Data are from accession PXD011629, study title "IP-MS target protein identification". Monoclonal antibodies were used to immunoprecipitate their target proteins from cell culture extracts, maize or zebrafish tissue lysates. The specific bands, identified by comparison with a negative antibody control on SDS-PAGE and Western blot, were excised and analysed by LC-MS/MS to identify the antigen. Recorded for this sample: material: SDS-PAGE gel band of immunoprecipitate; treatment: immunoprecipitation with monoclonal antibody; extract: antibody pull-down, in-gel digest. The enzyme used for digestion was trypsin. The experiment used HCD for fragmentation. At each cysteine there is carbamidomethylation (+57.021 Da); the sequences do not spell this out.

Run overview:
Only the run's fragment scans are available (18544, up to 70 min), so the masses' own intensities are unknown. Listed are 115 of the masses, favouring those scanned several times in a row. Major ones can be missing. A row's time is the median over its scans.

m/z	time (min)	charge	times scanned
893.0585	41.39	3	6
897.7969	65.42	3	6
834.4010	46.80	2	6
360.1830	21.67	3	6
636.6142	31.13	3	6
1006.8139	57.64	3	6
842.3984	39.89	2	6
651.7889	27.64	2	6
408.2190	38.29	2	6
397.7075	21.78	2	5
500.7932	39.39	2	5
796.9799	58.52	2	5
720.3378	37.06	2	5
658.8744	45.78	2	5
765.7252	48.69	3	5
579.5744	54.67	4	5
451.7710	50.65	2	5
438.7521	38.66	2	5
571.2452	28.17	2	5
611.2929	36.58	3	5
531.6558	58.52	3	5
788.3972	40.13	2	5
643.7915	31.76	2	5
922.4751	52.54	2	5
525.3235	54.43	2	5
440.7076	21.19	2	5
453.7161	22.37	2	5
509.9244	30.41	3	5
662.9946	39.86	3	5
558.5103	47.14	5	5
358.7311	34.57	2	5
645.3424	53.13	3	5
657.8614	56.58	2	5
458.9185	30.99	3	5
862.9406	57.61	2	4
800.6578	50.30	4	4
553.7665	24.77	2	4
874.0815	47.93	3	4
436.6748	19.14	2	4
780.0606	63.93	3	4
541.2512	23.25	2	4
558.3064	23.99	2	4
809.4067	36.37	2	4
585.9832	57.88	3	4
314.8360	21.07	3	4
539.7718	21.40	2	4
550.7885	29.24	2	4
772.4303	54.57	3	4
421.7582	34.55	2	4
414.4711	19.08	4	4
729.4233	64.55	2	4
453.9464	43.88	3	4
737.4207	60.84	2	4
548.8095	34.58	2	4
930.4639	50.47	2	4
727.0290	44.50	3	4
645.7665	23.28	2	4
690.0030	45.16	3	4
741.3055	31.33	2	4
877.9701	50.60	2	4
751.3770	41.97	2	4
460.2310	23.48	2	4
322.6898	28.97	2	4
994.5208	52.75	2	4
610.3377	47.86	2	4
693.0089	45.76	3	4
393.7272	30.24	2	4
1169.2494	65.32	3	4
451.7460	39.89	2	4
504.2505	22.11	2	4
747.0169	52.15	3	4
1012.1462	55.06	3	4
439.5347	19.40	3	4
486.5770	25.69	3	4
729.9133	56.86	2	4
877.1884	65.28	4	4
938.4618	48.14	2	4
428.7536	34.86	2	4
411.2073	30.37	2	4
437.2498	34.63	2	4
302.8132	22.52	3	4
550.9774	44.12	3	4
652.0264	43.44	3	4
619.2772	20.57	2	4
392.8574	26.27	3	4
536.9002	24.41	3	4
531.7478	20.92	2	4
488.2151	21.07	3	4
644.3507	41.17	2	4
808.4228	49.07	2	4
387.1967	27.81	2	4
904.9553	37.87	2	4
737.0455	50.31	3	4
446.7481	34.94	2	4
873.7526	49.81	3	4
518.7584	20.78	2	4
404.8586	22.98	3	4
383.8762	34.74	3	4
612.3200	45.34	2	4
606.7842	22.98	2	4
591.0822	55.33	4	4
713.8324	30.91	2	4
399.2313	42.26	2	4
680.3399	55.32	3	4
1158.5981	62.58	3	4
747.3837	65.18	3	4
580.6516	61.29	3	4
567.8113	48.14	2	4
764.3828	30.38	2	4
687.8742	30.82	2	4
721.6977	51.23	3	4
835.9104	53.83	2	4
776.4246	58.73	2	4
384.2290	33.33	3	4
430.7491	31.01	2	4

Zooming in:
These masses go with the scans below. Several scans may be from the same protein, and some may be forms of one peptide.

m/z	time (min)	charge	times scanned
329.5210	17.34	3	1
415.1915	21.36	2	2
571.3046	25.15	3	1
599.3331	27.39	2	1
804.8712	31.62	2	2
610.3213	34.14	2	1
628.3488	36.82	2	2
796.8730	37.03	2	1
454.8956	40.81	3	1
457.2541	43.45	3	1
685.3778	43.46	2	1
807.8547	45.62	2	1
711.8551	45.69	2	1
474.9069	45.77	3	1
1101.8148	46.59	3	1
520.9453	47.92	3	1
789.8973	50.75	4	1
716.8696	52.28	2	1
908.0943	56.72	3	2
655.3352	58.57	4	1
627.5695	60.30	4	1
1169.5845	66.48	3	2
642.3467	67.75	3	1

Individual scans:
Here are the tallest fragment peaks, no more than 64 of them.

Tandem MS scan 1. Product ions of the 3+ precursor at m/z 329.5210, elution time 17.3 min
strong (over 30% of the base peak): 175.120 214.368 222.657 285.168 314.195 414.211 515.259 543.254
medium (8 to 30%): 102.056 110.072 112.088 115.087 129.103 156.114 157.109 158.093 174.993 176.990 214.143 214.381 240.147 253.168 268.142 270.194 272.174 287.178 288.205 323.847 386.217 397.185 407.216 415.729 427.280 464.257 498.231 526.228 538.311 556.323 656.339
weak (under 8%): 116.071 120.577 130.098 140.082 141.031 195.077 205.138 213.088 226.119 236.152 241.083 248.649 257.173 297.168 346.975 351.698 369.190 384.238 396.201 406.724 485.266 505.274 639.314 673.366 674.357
Ranked matches:
1. RQEELRR - 90%
Assignments: y3^2 222.657; y1 175.120; b4 543.254; b3 414.211; a4 515.259; b2 285.168; y2-NH3 314.195; y6^2 415.729; imm. R-NH3 112.088; y3-NH3 427.280; y1-H2O 157.109; imm. E 102.056; a3 386.217; b3-NH3 397.185; y6-NH3^2 407.216; b4-NH3 526.228; b2-NH3 268.142; y1-NH3 158.093; b5 656.339; p-NH3^3 323.847; y3-NH3^2 214.143; y4-NH3 556.323; internal LR 270.194; y4^2 287.178; b6^2 406.724; a2 257.173; y5^2 351.698; b3-H2O 396.201; b5-NH3 639.314

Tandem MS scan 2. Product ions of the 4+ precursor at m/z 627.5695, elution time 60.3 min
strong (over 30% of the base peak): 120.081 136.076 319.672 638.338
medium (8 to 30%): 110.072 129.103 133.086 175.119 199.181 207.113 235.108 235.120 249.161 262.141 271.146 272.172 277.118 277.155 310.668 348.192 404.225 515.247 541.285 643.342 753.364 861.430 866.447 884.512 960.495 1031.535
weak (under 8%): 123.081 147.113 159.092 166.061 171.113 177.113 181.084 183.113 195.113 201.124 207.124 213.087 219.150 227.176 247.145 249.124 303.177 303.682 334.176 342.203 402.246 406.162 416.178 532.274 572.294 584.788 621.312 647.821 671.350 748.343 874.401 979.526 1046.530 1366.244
Ranked matches:
1. KGDDVKFEEFVAYLIDPHTQR - 99%
From: Carbohydrate sulfotransferase 11 (CHST11, Q9NPF2, Homo sapiens)
Assignments: y5 638.338; y5^2 319.672; imm. Y 136.076; imm. F 120.081; y6 753.364; y3 404.225; y4 541.285; internal PH 235.120; internal FE 277.118; y1 175.119; y7 866.447; y4^2 271.146; internal AY-CO 207.113; imm. H 110.072; y4-H2O^2 262.141; b5 515.247; y5-H2O^2 310.668; internal AYL 348.192; internal AY 235.108; internal YL-CO 249.161; b6 643.342; internal LI-CO 199.181; internal YL 277.155; internal LID 342.203; y8 979.526; internal LI 227.176; internal FV-CO 219.150; internal DP 213.087; internal FV 247.145; internal FEE 406.162; b5-H2O^2 249.124; y5-NH3 621.312; internal PH-CO 207.124; internal VAY 334.176; b11^2 647.821; internal VA 171.113; y2 303.177; b4 416.178

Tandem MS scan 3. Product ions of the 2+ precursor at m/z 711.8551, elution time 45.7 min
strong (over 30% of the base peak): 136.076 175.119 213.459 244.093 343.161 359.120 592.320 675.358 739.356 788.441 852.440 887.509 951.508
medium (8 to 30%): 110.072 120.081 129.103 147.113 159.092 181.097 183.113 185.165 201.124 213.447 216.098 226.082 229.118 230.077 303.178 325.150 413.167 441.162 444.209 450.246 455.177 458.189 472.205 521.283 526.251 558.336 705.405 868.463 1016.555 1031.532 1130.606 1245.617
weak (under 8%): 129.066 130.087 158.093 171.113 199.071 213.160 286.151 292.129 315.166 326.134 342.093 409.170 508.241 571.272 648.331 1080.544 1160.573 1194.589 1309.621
Ranked matches:
1. IDNEVLM[+15.9949]AAFQR - 99%
From: Protein mono-ADP-ribosyltransferase PARP9 (PARP9, Q8IXQ6, Homo sapiens)
Assignments: y7-CH4SO 788.441; y7 852.440; y5 592.320; y6 739.356; b3 343.161; y1 175.119; y6-CH4SO 675.358; y8-CH4SO 887.509; internal NE 244.093; internal DNE 359.120; y8 951.508; b2 229.118; y4 521.283; y3 450.246; imm. F 120.081; a2 201.124; b4 472.205; internal NE-H2O 226.082; internal NE-CO 216.098; internal DN 230.077; y2 303.178; y9-CH4SO 1016.555; internal DNEV 458.189; internal VL-CO 185.165; b3-H2O 325.150; y11-CH4SO 1245.617; a4 444.209; b4-NH3 455.177; y9 1080.544; y10 1194.589; internal VL 213.160; y11 1309.621; b5 571.272; a3 315.166; y2-NH3 286.151; b3-NH3 326.134; y1-NH3 158.093

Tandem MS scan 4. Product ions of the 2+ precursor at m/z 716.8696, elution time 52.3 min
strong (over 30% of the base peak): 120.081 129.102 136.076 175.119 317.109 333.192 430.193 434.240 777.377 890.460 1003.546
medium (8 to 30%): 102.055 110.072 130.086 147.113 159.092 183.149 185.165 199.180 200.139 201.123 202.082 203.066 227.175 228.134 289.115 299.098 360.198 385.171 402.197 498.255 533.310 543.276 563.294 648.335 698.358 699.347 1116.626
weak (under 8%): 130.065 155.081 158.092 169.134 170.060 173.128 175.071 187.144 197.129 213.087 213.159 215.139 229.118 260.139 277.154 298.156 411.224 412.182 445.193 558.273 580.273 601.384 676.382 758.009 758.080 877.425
Ranked matches:
1. DSNLLLEDVTWK - 99%
From: Pyruvate dehydrogenase phosphatase regulatory subunit, mitochondrial (PDPR, Q8NCN5, Homo sapiens)
Assignments: y7 890.460; b3 317.109; y8 1003.546; y3 434.240; y6 777.377; b4 430.193; y1-H2O 129.102; y2 333.192; b3-H2O 299.098; a4 402.197; y4 533.310; y1 147.113; imm. W 159.092; internal LL-CO 199.180; internal NL-CO 200.139; internal VT 201.123; y1-NH3 130.086; a3 289.115; internal LL 227.175; internal NL 228.134; y5 648.335; b2 203.066; y9 1116.626; internal SN 202.082; imm. E 102.055; b5 543.276; a2 175.071; internal VT-CO 173.128; internal EDVT 445.193; b4-H2O 412.182

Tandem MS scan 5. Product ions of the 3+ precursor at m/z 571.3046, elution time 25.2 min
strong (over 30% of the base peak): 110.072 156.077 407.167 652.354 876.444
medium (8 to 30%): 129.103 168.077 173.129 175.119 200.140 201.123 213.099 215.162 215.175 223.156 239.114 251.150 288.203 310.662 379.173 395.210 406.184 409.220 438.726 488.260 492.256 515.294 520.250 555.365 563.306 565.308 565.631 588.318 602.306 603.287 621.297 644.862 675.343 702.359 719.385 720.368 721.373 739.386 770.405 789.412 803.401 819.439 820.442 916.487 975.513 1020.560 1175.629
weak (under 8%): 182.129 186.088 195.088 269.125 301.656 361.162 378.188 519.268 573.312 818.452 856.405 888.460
Ranked matches:
1. HTRPQVSSVRLM[+15.9949]ER - 99%
From: Thymidine kinase 2, mitochondrial (TK2, O00142, Homo sapiens)
Assignments: imm. H 110.072; y1 175.119; b4 492.256; p-NH3^3 565.631; b3 395.210; b5-NH3 603.287; p-H2O^3 565.308; b6-NH3 702.359; y5 720.368; b9-NH3^2 488.260; b6 719.385; b2 239.114; b5-H2O 602.306; y6 13C 820.442; y6 819.439; b5^2 310.662; b5-H2O^2 301.656; b3-NH3 378.188; y7-H2O 888.460

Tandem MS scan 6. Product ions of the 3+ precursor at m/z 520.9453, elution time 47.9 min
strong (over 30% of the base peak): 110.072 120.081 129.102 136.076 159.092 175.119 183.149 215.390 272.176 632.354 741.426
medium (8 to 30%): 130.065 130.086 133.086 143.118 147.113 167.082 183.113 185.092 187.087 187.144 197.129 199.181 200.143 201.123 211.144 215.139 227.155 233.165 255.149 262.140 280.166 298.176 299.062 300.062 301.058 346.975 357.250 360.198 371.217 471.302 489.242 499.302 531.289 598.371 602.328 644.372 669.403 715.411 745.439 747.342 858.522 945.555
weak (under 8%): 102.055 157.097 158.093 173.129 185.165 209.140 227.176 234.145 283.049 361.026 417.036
Ranked matches:
1. M[+15.9949]GWKDIVLLEQGR - 90%
From: Pyruvate dehydrogenase phosphatase regulatory subunit, mitochondrial (PDPR, Q8NCN5, Homo sapiens)
Assignments: y1 175.119; imm. W 159.092; y5 602.328; y6 715.411; y4 489.242; y3 360.198; y1-NH3 158.093; imm. E 102.055

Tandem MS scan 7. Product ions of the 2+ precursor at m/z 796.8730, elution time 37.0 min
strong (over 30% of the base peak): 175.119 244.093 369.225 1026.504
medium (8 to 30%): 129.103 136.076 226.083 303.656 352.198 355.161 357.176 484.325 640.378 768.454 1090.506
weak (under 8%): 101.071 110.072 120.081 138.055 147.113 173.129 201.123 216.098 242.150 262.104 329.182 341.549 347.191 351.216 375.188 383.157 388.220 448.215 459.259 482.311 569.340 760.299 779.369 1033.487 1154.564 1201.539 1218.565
Ranked matches:
1. SSSLQGM[+15.9949]DMASLPPR - 60%
2. SSSLQGMDM[+15.9949]ASLPPR - 40%
The site of the modification is ambiguous.
From: pre-mRNA 3' end processing protein WDR33 (WDR33, Q9C0J8, Homo sapiens)
Assignments (best match): y3 369.225; y10-CH4SO 1026.504; b3-H2O 244.093; y1 175.119; y10 1090.506; y6 640.378; b4-H2O 357.176; y3-NH3 352.198; internal LQ 242.150; internal SL-CO 173.129; internal SL 201.123; y5 569.340; b3 262.104; y11-NH3 1201.539; y4 482.311; y11-CH4SO 1154.564; internal SLQ 329.182; b4 375.188; y11 1218.565; imm. Q 101.071; y3-H2O 351.216; y9 1033.487; a4 347.191

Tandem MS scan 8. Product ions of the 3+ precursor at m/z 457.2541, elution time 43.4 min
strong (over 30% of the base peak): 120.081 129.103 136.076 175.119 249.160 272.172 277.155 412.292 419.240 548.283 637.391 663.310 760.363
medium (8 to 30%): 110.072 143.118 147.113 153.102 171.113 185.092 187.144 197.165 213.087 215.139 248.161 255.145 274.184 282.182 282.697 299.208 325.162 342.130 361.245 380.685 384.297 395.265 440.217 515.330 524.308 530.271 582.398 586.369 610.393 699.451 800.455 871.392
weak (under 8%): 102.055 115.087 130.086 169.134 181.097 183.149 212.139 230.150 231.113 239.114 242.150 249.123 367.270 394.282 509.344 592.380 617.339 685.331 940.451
Ranked matches:
1. KGLLPTPDEFPR - 99%
From: pre-mRNA 3' end processing protein WDR33 (WDR33, Q9C0J8, Homo sapiens)
Assignments: b4 412.292; y4 548.283; y5 663.310; y6 760.363; imm. F 120.081; y1 175.119; y3 419.240; y2 272.172; y2-NH3 255.145; internal PD 213.087; y6^2 380.685; a4 384.297; internal GL 171.113; b6 610.393; internal PD-CO 185.092; b3 299.208; internal GL-CO 143.118; y4-H2O 530.271; internal PDE 342.130; b3-NH3 282.182; a6 582.398; b4-NH3 395.265; b5 509.344; b4-H2O 394.282; b6-H2O 592.380; imm. E 102.055; y8-H2O 940.451

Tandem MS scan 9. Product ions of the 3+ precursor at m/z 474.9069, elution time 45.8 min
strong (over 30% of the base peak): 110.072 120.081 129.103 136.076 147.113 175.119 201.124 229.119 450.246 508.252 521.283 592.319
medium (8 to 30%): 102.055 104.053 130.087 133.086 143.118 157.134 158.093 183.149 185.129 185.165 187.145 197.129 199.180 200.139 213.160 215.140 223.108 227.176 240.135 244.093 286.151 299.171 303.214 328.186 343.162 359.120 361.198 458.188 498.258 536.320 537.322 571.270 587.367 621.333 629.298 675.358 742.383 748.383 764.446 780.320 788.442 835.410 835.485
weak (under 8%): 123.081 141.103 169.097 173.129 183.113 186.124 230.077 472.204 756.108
The same neutral mass as scan 3, in a different charge state and at about the same time. Shared peaks include scan 3's b2, b3, b4, b5, y1, y3, y4 and y5.
Ranked matches:
1. IDNEVLM[+15.9949]AAFQR - 99%
From: Protein mono-ADP-ribosyltransferase PARP9 (PARP9, Q8IXQ6, Homo sapiens)
Assignments: imm. F 120.081; y1 175.119; a2 201.124; y5 592.319; y3 450.246; b2 229.119; y4 521.283; internal DNE 359.120; y7-CH4SO 788.442; y7-NH3 835.410; imm. E 102.055; y6-CH4SO 675.358; b3 343.162; y1-NH3 158.093; imm. M 104.053; internal DNEV 458.188; y2-NH3 286.151; b5 571.270; b4 472.204

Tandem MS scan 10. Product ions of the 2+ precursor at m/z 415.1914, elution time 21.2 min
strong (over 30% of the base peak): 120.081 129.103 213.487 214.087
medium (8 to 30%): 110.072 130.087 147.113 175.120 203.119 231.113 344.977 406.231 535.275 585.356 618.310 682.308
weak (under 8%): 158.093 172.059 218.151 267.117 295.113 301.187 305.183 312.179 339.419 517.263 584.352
Ranked matches:
1. FM[+15.9949]ETSAK - 99%
From: Ras-related protein Rab-2A (RAB2A, P61019, Homo sapiens) (or a close relative)
Assignments: imm. F 120.081; y1-H2O 129.103; y5 535.275; y1-NH3 130.087; y1 147.113; y6-CH4SO 618.310; y4 406.231; y6 682.308; b2-CH4SO 231.113; y2 218.151; a2 267.117; y3 305.183; y5-H2O 517.263; b2 295.113

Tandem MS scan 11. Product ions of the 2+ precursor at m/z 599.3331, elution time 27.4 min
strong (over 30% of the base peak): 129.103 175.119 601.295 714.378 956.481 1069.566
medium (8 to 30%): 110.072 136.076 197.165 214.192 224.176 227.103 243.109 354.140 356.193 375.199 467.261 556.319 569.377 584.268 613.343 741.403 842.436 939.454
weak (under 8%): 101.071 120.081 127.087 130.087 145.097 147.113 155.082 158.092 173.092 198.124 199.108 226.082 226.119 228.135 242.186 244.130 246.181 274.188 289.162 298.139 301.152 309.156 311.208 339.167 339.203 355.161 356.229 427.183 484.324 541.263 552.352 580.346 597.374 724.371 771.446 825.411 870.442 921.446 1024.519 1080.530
Ranked matches:
1. KINQLPEAER - 99%
From: Transmembrane protein 126A (TMEM126A, Q9H061, Homo sapiens)
Assignments: y5 601.295; y8 956.481; y1 175.119; y9 1069.566; y6 714.378; y7 842.436; internal NQ 243.109; y3 375.199; internal PE 227.103; y5-NH3 584.268; internal INQ 356.193; y8-NH3 939.454; b2-H2O 224.176; b4-NH3 467.261; a5 569.377; a2 214.192; internal PEAE 427.183; y7-NH3 825.411; b5 597.374; b2 242.186; internal PEA 298.139; b3 356.229; b5-NH3 580.346; y5^2 301.152; imm. Q 101.071; internal IN 228.135; y1-NH3 158.092; b3-NH3 339.203; internal PE-CO 199.108

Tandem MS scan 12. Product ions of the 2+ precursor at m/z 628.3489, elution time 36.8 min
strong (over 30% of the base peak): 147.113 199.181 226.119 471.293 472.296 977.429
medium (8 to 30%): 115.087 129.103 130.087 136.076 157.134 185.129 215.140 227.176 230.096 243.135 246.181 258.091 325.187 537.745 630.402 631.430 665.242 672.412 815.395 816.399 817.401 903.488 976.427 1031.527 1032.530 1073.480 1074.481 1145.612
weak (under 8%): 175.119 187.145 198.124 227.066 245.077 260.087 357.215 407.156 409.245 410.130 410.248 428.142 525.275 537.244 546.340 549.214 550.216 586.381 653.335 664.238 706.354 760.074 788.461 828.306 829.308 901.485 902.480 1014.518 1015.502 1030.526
Ranked matches: not identified

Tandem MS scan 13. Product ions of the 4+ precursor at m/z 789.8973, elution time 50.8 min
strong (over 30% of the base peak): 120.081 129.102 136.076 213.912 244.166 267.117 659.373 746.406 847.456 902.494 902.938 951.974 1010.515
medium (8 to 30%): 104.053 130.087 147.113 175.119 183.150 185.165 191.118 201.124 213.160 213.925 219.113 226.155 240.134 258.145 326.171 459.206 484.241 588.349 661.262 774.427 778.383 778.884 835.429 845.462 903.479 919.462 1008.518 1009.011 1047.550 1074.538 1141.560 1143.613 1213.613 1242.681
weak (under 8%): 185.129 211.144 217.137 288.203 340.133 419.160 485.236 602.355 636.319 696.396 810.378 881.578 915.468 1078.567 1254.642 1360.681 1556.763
Ranked matches:
1. ASMENQPHSKPLPSDIAVIMYTSGSTGLPK - 90%
From: Fatty acid CoA ligase Acsl3 (ACSL3, O95573, Homo sapiens)
Assignments: y2 244.166; imm. Y 136.076; y8 746.406; y9 847.456; y1-H2O 129.102; y10 1010.515; b18^2 951.974; y7 659.373; y1 147.113; b19^2 13C 1009.011; y2-H2O 226.155; imm. M 104.053; y11 1141.560; b6 661.262; b19^2 1008.518; internal PSDIA 484.241; y1-NH3 130.087; b15^2 810.378; y12 1254.642; y6 602.355; b4 419.160

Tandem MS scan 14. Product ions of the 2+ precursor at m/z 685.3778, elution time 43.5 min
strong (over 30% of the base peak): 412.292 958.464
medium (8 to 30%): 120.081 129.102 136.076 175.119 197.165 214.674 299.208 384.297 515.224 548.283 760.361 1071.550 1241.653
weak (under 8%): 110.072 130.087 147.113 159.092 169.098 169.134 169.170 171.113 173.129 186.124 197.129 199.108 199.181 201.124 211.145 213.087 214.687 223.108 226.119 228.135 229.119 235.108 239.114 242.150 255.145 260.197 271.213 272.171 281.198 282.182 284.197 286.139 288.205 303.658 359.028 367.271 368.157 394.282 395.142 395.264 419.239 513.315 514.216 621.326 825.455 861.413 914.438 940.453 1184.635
The same neutral mass as scan 8, at another charge and at about the same time. Shared peaks include that scan's b3, b4, y1, y2, y3, y4 and y6.
Ranked matches:
1. KGLLPTPDEFPR - 99%
From: pre-mRNA 3' end processing protein WDR33 (WDR33, Q9C0J8, Homo sapiens)
Assignments: y8 958.464; b4 412.292; a4 384.297; y4 548.283; b3 299.208; y9 1071.550; y1 175.119; y6 760.361; y11 1241.653; imm. F 120.081; y3 419.239; y2 272.171; b4-H2O 394.282; y8-H2O 940.453; b3-H2O 281.198; b2 186.124; b3-NH3 282.182; internal GL 171.113; y7 861.413; internal GLL 284.197; internal PT 199.108; b2-NH3 169.098; a3 271.213; y2-NH3 255.145; internal LP 211.145; y10 1184.635; internal PD 213.087; y11^2 621.326; b4-NH3 395.264

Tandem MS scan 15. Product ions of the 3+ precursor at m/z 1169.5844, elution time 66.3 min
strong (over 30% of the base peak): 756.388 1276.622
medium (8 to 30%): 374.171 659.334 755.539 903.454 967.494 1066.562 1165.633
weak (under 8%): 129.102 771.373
Ranked matches:
1. SAIRDNNPVVVLENELM[+15.9949]YGVPFEFPPEAQSK at M+1 - 90%
From: Pyruvate dehydrogenase E1 component subunit beta, mitochondrial (PDHB, P11177, Homo sapiens)
Assignments: y7 756.388; y11 1276.622; y8 903.454; internal PFE 374.171; b10 1066.562; b11 1165.633; y6 659.334; b9 967.494; b7 771.373; y1-H2O 129.102

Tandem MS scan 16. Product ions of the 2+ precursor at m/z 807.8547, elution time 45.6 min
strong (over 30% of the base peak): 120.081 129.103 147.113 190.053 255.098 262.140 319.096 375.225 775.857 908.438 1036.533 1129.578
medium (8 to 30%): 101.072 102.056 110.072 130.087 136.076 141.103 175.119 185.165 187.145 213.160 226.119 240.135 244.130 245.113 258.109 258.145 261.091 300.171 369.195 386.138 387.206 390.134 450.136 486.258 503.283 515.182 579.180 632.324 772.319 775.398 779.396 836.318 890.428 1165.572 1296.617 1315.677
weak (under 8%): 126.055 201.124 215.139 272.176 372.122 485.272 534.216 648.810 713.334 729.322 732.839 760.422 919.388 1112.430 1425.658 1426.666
Ranked matches:
1. [+42.0106]-M[+15.9949]EMEKEFEQIDK - 99%
From: Tyrosine-protein phosphatase non-receptor type 1 (PTPN1, P18031, Homo sapiens)
Assignments: b1 190.053; y2 262.140; y1-H2O 129.103; b2 319.096; y1 147.113; p-CH4SO^2 775.857; b2-CH4SO 255.098; y7 908.438; y8 1036.533; imm. F 120.081; y3 375.225; y9 1165.572; y1-NH3 130.087; y6 779.396; internal EK-H2O 240.135; imm. E 102.056; y4 503.283; b3 450.136; internal EM 261.091; internal EME 390.134; b4-CH4SO 515.182; b6-CH4SO 772.319; b3-CH4SO 386.138; b6 836.318; y4-NH3 486.258; y10 1296.617; y5 632.324; y7-H2O 890.428; imm. Q 101.072; b4 579.180; internal EQ 258.109; y2-NH3 245.113; y2-H2O 244.130; internal EK 258.145; y11 13C 1426.666; y10^2 648.810; internal EFEQ 534.216; b8 1112.430; y11 1425.658; b7-CH4SO 919.388; internal EME-H2O 372.122; y4-H2O 485.272; y11^2 713.334

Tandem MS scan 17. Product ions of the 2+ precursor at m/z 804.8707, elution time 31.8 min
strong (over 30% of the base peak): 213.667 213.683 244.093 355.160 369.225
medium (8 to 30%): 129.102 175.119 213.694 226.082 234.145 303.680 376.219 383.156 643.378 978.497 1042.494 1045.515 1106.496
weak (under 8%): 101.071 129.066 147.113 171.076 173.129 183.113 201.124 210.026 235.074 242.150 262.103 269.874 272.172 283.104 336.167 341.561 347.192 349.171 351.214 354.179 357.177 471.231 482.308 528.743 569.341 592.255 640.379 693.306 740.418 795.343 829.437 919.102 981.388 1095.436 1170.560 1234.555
Ranked matches:
1. SSSLQGM[+15.9949]DM[+15.9949]ASLPPR - 99%
From: pre-mRNA 3' end processing protein WDR33 (WDR33, Q9C0J8, Homo sapiens)
Assignments: y3 369.225; b3-H2O 244.093; y1 175.119; y10 1106.496; y10-CH4SO 1042.494; b3 262.103; y2 272.172; b4-H2O 357.177; y6 640.379; y11-CH4SO 1170.560; y4 482.308; y3-H2O 351.214; y11 1234.555; imm. Q 101.071; y5 569.341

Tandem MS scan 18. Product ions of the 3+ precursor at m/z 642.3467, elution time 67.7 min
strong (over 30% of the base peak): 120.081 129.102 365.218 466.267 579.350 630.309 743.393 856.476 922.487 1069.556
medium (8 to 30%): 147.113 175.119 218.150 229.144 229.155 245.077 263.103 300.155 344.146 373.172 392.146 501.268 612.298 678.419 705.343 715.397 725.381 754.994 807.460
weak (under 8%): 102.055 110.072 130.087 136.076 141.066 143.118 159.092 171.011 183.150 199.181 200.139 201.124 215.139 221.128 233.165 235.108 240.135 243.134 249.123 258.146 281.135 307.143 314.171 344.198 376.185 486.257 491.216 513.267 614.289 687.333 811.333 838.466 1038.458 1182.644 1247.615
Ranked matches:
1. KETAAEILFDEVLTFAK - 99%
From: Protein mono-ADP-ribosyltransferase PARP9 (PARP9, Q8IXQ6, Homo sapiens)
Assignments: imm. F 120.081; b7 743.393; b6 630.309; y4 466.267; y5 579.350; y8 922.487; y3 365.218; y9 1069.556; b8 856.476; y1-H2O 129.102; y6 678.419; internal FD 263.103; y2 218.150; y1 147.113; y7 807.460; internal DE 245.077; a7 715.397; b5 501.268; b7-H2O 725.381; internal FDE 392.146; internal ETAA 373.172; internal DEV 344.146; b6-H2O 612.298; y1-NH3 130.087; internal LT 215.139; b11 1247.615; internal FD-CO 235.108; b2 258.146; y2-NH3 201.124; y2-H2O 200.139; b8-H2O 838.466; internal TF 249.123; imm. E 102.055; b2-H2O 240.135; internal TF-CO 221.128; b6-NH3^2 307.143; internal FDEV 491.216; y10 1182.644; internal AEI 314.171; internal EI 243.134; internal LFD 376.185

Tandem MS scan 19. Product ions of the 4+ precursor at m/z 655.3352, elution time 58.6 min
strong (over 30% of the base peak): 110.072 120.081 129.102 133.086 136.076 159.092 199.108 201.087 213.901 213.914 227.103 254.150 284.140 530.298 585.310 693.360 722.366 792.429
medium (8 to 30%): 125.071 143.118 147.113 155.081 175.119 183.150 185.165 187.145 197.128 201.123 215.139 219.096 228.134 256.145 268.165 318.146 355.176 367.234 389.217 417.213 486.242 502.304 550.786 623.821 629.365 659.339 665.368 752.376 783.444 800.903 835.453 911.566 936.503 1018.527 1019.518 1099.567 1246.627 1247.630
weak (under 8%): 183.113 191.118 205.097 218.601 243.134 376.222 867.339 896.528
Ranked matches:
1. YPGVIYVPEPWAFYTLHVSSRH - 99%
From: Ceroid-lipofuscinosis neuronal protein 6 (CLN6, Q9NWW5, Homo sapiens)
Assignments: imm. F 120.081; imm. Y 136.076; internal PW 284.140; b7 792.429; y5 585.310; y6 722.366; imm. W 159.092; internal PE-CO 199.108; internal PE 227.103; imm. H 110.072; b6 693.360; b5 530.298; internal PGV 254.150; internal PW-CO 256.145; internal TL 215.139; internal PWA 355.176; y4 486.242; internal PGVI 367.234; y13^2 800.903; y11^2 659.339; internal PG 155.081; internal VP 197.128; b9 1018.527; a5 502.304; y7 835.453; y9 1099.567; y12^2 752.376; internal PGVIYV 629.365; a6 665.368; a4 389.217; y10 13C 1247.630; b3 318.146; b4 417.213; internal TL-CO 187.145; y8 936.503; y10^2 623.821; y10 1246.627; internal VIY 376.222

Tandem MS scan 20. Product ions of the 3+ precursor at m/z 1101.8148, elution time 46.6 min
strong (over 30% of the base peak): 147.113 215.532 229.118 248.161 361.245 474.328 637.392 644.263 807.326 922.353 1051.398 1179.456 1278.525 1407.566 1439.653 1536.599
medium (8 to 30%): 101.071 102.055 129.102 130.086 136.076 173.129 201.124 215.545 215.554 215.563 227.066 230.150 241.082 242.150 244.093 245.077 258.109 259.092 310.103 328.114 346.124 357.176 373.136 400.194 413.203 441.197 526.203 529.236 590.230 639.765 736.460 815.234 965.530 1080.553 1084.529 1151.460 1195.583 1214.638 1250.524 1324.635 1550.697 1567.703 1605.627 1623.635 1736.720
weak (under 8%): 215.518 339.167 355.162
Ranked matches:
1. RQDEDYDEQVEESLQDEDDNDVYILTK - 99%
From: Importin-5 (IPO5, O00410, Homo sapiens)
Assignments: y3 361.245; b9 1179.456; b7 922.353; b10 1278.525; y2 248.161; y5 637.392; b8 1051.398; y12 1439.653; b5 644.263; y4 474.328; b6 807.326; b11 1407.566; y1 147.113; b12 1536.599; internal VE 229.118; internal EES-H2O 328.114; y13-NH3 1550.697; y11 1324.635; y6 736.460; y10 1195.583; a10 1250.524; internal DE 245.077; internal SL 201.124; y13 1567.703; internal EE 259.092; b9^2 590.230; b4 529.236; y1-H2O 129.102; imm. Q 101.071; imm. Y 136.076; internal SL-CO 173.129; y1-NH3 130.086; b3 400.194; internal EQV 357.176; b8^2 526.203; imm. E 102.055; y9 1080.553; b13-H2O 1605.627; y8 965.530; internal QDE 373.136; internal EES 346.124; internal QD 244.093; b13 1623.635; a9 1151.460; internal EE-H2O 241.082; internal DE-H2O 227.066; b10^2 639.765; b14 1736.720; y2-H2O 230.150; internal EQ 258.109; internal LQ 242.150; internal EQV-H2O 339.167

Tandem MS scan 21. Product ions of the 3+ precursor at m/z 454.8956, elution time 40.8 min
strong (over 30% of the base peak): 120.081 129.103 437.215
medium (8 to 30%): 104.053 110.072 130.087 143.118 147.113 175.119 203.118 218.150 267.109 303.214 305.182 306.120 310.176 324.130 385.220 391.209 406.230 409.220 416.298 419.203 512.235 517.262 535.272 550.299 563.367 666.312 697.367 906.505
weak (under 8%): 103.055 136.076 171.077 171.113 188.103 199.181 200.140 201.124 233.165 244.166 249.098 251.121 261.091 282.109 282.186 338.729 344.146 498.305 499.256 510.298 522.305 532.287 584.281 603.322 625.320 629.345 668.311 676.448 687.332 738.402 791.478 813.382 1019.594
Compared with scan 10, the neutral mass is about 533.30 Da heavier. The peaks in common include scan 10's y1, y2, y3, y4 and y5.
Ranked matches:
1. EHGLIFMETSAK - 99%
From: Ras-related protein Rab-2A (RAB2A, P61019, Homo sapiens) (or a close relative)
Assignments: imm. F 120.081; y1-H2O 129.103; b4 437.215; y5 535.272; b3 324.130; b5 550.299; y4 406.230; y6 666.312; y1 147.113; imm. M 104.053; internal GL-CO 143.118; b2 267.109; b4-H2O 419.203; y3 305.182; y2 218.150; y5-H2O 517.262; b3-H2O 306.120; imm. H 110.072; b6 697.367; a4 409.220; y1-NH3 130.087; b2-H2O 249.098; y2-NH3 201.124; y2-H2O 200.140; a5 522.305; b5-H2O 532.287; internal ME 261.091; internal GL 171.113; y7 813.382

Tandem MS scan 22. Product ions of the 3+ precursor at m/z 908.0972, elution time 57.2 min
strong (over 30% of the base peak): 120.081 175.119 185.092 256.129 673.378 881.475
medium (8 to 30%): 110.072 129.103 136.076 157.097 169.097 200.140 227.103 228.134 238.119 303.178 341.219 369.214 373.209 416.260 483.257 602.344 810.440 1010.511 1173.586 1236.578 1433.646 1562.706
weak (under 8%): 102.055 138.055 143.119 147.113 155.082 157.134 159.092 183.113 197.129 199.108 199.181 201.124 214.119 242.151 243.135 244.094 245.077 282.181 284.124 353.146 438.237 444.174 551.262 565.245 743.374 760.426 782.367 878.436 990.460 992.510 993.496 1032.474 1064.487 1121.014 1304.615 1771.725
Ranked matches:
1. SPAINLM[+15.9949]GFNVEEMYEAHAWIQR - 99%
From: Protein mono-ADP-ribosyltransferase PARP9 (PARP9, Q8IXQ6, Homo sapiens)
Assignments: b3 256.129; b2 185.092; y5 673.378; y1 175.119; y7 881.475; imm. F 120.081; y9 1173.586; y8 1010.511; y4 602.344; y6 810.440; imm. Y 136.076; a4 341.219; y12 1562.706; a3 228.134; internal PA 169.097; a2 157.097; b4 369.214; y2 303.178; b3-H2O 238.119; imm. H 110.072; y3 416.260; b5 483.257; internal PAI 282.181; y16^2 990.460; imm. W 159.092; y8-NH3 993.496; y10 1304.615; y8-H2O 992.510; b7 743.374; internal NV 214.119; internal IQ 242.151; imm. E 102.055

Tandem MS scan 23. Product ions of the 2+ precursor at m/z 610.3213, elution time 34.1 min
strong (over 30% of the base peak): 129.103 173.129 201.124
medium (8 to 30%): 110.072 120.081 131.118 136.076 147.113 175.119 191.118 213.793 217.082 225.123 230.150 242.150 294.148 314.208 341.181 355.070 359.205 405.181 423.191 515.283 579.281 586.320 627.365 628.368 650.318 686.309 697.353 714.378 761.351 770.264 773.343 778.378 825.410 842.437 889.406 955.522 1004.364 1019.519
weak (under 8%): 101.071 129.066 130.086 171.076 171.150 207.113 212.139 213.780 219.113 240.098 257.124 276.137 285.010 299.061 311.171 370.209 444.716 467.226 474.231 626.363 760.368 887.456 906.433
Ranked matches:
1. SILQQAGVEM[+15.9949]K - 99%
From: Protein mono-ADP-ribosyltransferase PARP9 (PARP9, Q8IXQ6, Homo sapiens)
Assignments: a2 173.129; b2 201.124; y1-H2O 129.103; internal LQ 242.150; y6 650.318; y5 579.281; y6-CH4SO 586.320; y2 294.148; y7-NH3 761.351; y7 778.378; y3-H2O 405.181; y9-CH4SO 955.522; y5-CH4SO 515.283; y9 1019.519; y1 147.113; y3 423.191; y8-NH3 889.406; y8-CH4SO 842.437; y7-CH4SO 714.378; b3 314.208; y2-CH4SO 230.150; y1-NH3 130.086; y8 906.433; internal LQQ 370.209; imm. Q 101.071; y7-H2O 760.368; y8-H2O^2 444.716; internal AG 129.066; internal QQ 257.124; y2-H2O 276.137

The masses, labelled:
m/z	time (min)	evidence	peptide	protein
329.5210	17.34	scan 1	RQEELRR	-
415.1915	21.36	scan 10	FM[+15.9949]ETSAK	RAB2A (or a close relative)
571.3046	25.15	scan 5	HTRPQVSSVRLM[+15.9949]ER	TK2
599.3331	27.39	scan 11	KINQLPEAER	TMEM126A
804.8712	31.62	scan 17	SSSLQGM[+15.9949]DM[+15.9949]ASLPPR	WDR33
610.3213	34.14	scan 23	SILQQAGVEM[+15.9949]K	PARP9
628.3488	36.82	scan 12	unassigned	-
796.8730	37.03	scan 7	SSSLQGM[+15.9949]DMASLPPR (site uncertain)	WDR33
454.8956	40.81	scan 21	EHGLIFMETSAK	RAB2A (or a close relative)
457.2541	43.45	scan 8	KGLLPTPDEFPR	WDR33
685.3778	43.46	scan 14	KGLLPTPDEFPR	WDR33
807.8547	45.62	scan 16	[+42.0106]-M[+15.9949]EMEKEFEQIDK	PTPN1
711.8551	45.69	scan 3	IDNEVLM[+15.9949]AAFQR	PARP9
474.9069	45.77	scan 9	IDNEVLM[+15.9949]AAFQR	PARP9
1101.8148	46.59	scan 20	RQDEDYDEQVEESLQDEDDNDVYILTK	IPO5
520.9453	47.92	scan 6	M[+15.9949]GWKDIVLLEQGR	PDPR
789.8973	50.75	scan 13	ASMENQPHSKPLPSDIAVIMYTSGSTGLPK	ACSL3
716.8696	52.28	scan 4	DSNLLLEDVTWK	PDPR
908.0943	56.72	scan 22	SPAINLM[+15.9949]GFNVEEMYEAHAWIQR	PARP9
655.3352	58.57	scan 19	YPGVIYVPEPWAFYTLHVSSRH	CLN6
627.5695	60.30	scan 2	KGDDVKFEEFVAYLIDPHTQR	CHST11
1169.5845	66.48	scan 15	SAIRDNNPVVVLENELM[+15.9949]YGVPFEFPPEAQSK at M+1	PDHB
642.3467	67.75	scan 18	KETAAEILFDEVLTFAK	PARP9

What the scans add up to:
- Scans 3, 9, 18, 22 and 23: 4 peptides of Protein mono-ADP-ribosyltransferase PARP9 (PARP9, Q8IXQ6, Homo sapiens). These scans cover residues 351-361, 439-455, 514-536 and 674-685 of its 854 residues.
- Scans 4 and 6: 2 peptides of Pyruvate dehydrogenase phosphatase regulatory subunit, mitochondrial (PDPR, Q8NCN5, Homo sapiens). These scans cover residues 64-76 and 609-620 of its 879 residues.
- Scans 7, 8, 14 and 17: 2 peptides of pre-mRNA 3' end processing protein WDR33 (WDR33, Q9C0J8, Homo sapiens). These scans cover residues 1161-1172 and 1217-1231 of its 1336 residues.
- Scans 10 and 21: 2 peptides of Ras-related protein Rab-2A (RAB2A, P61019, Homo sapiens). These scans cover residues 140-151 of its 212 residues. Each could also come from a close relative.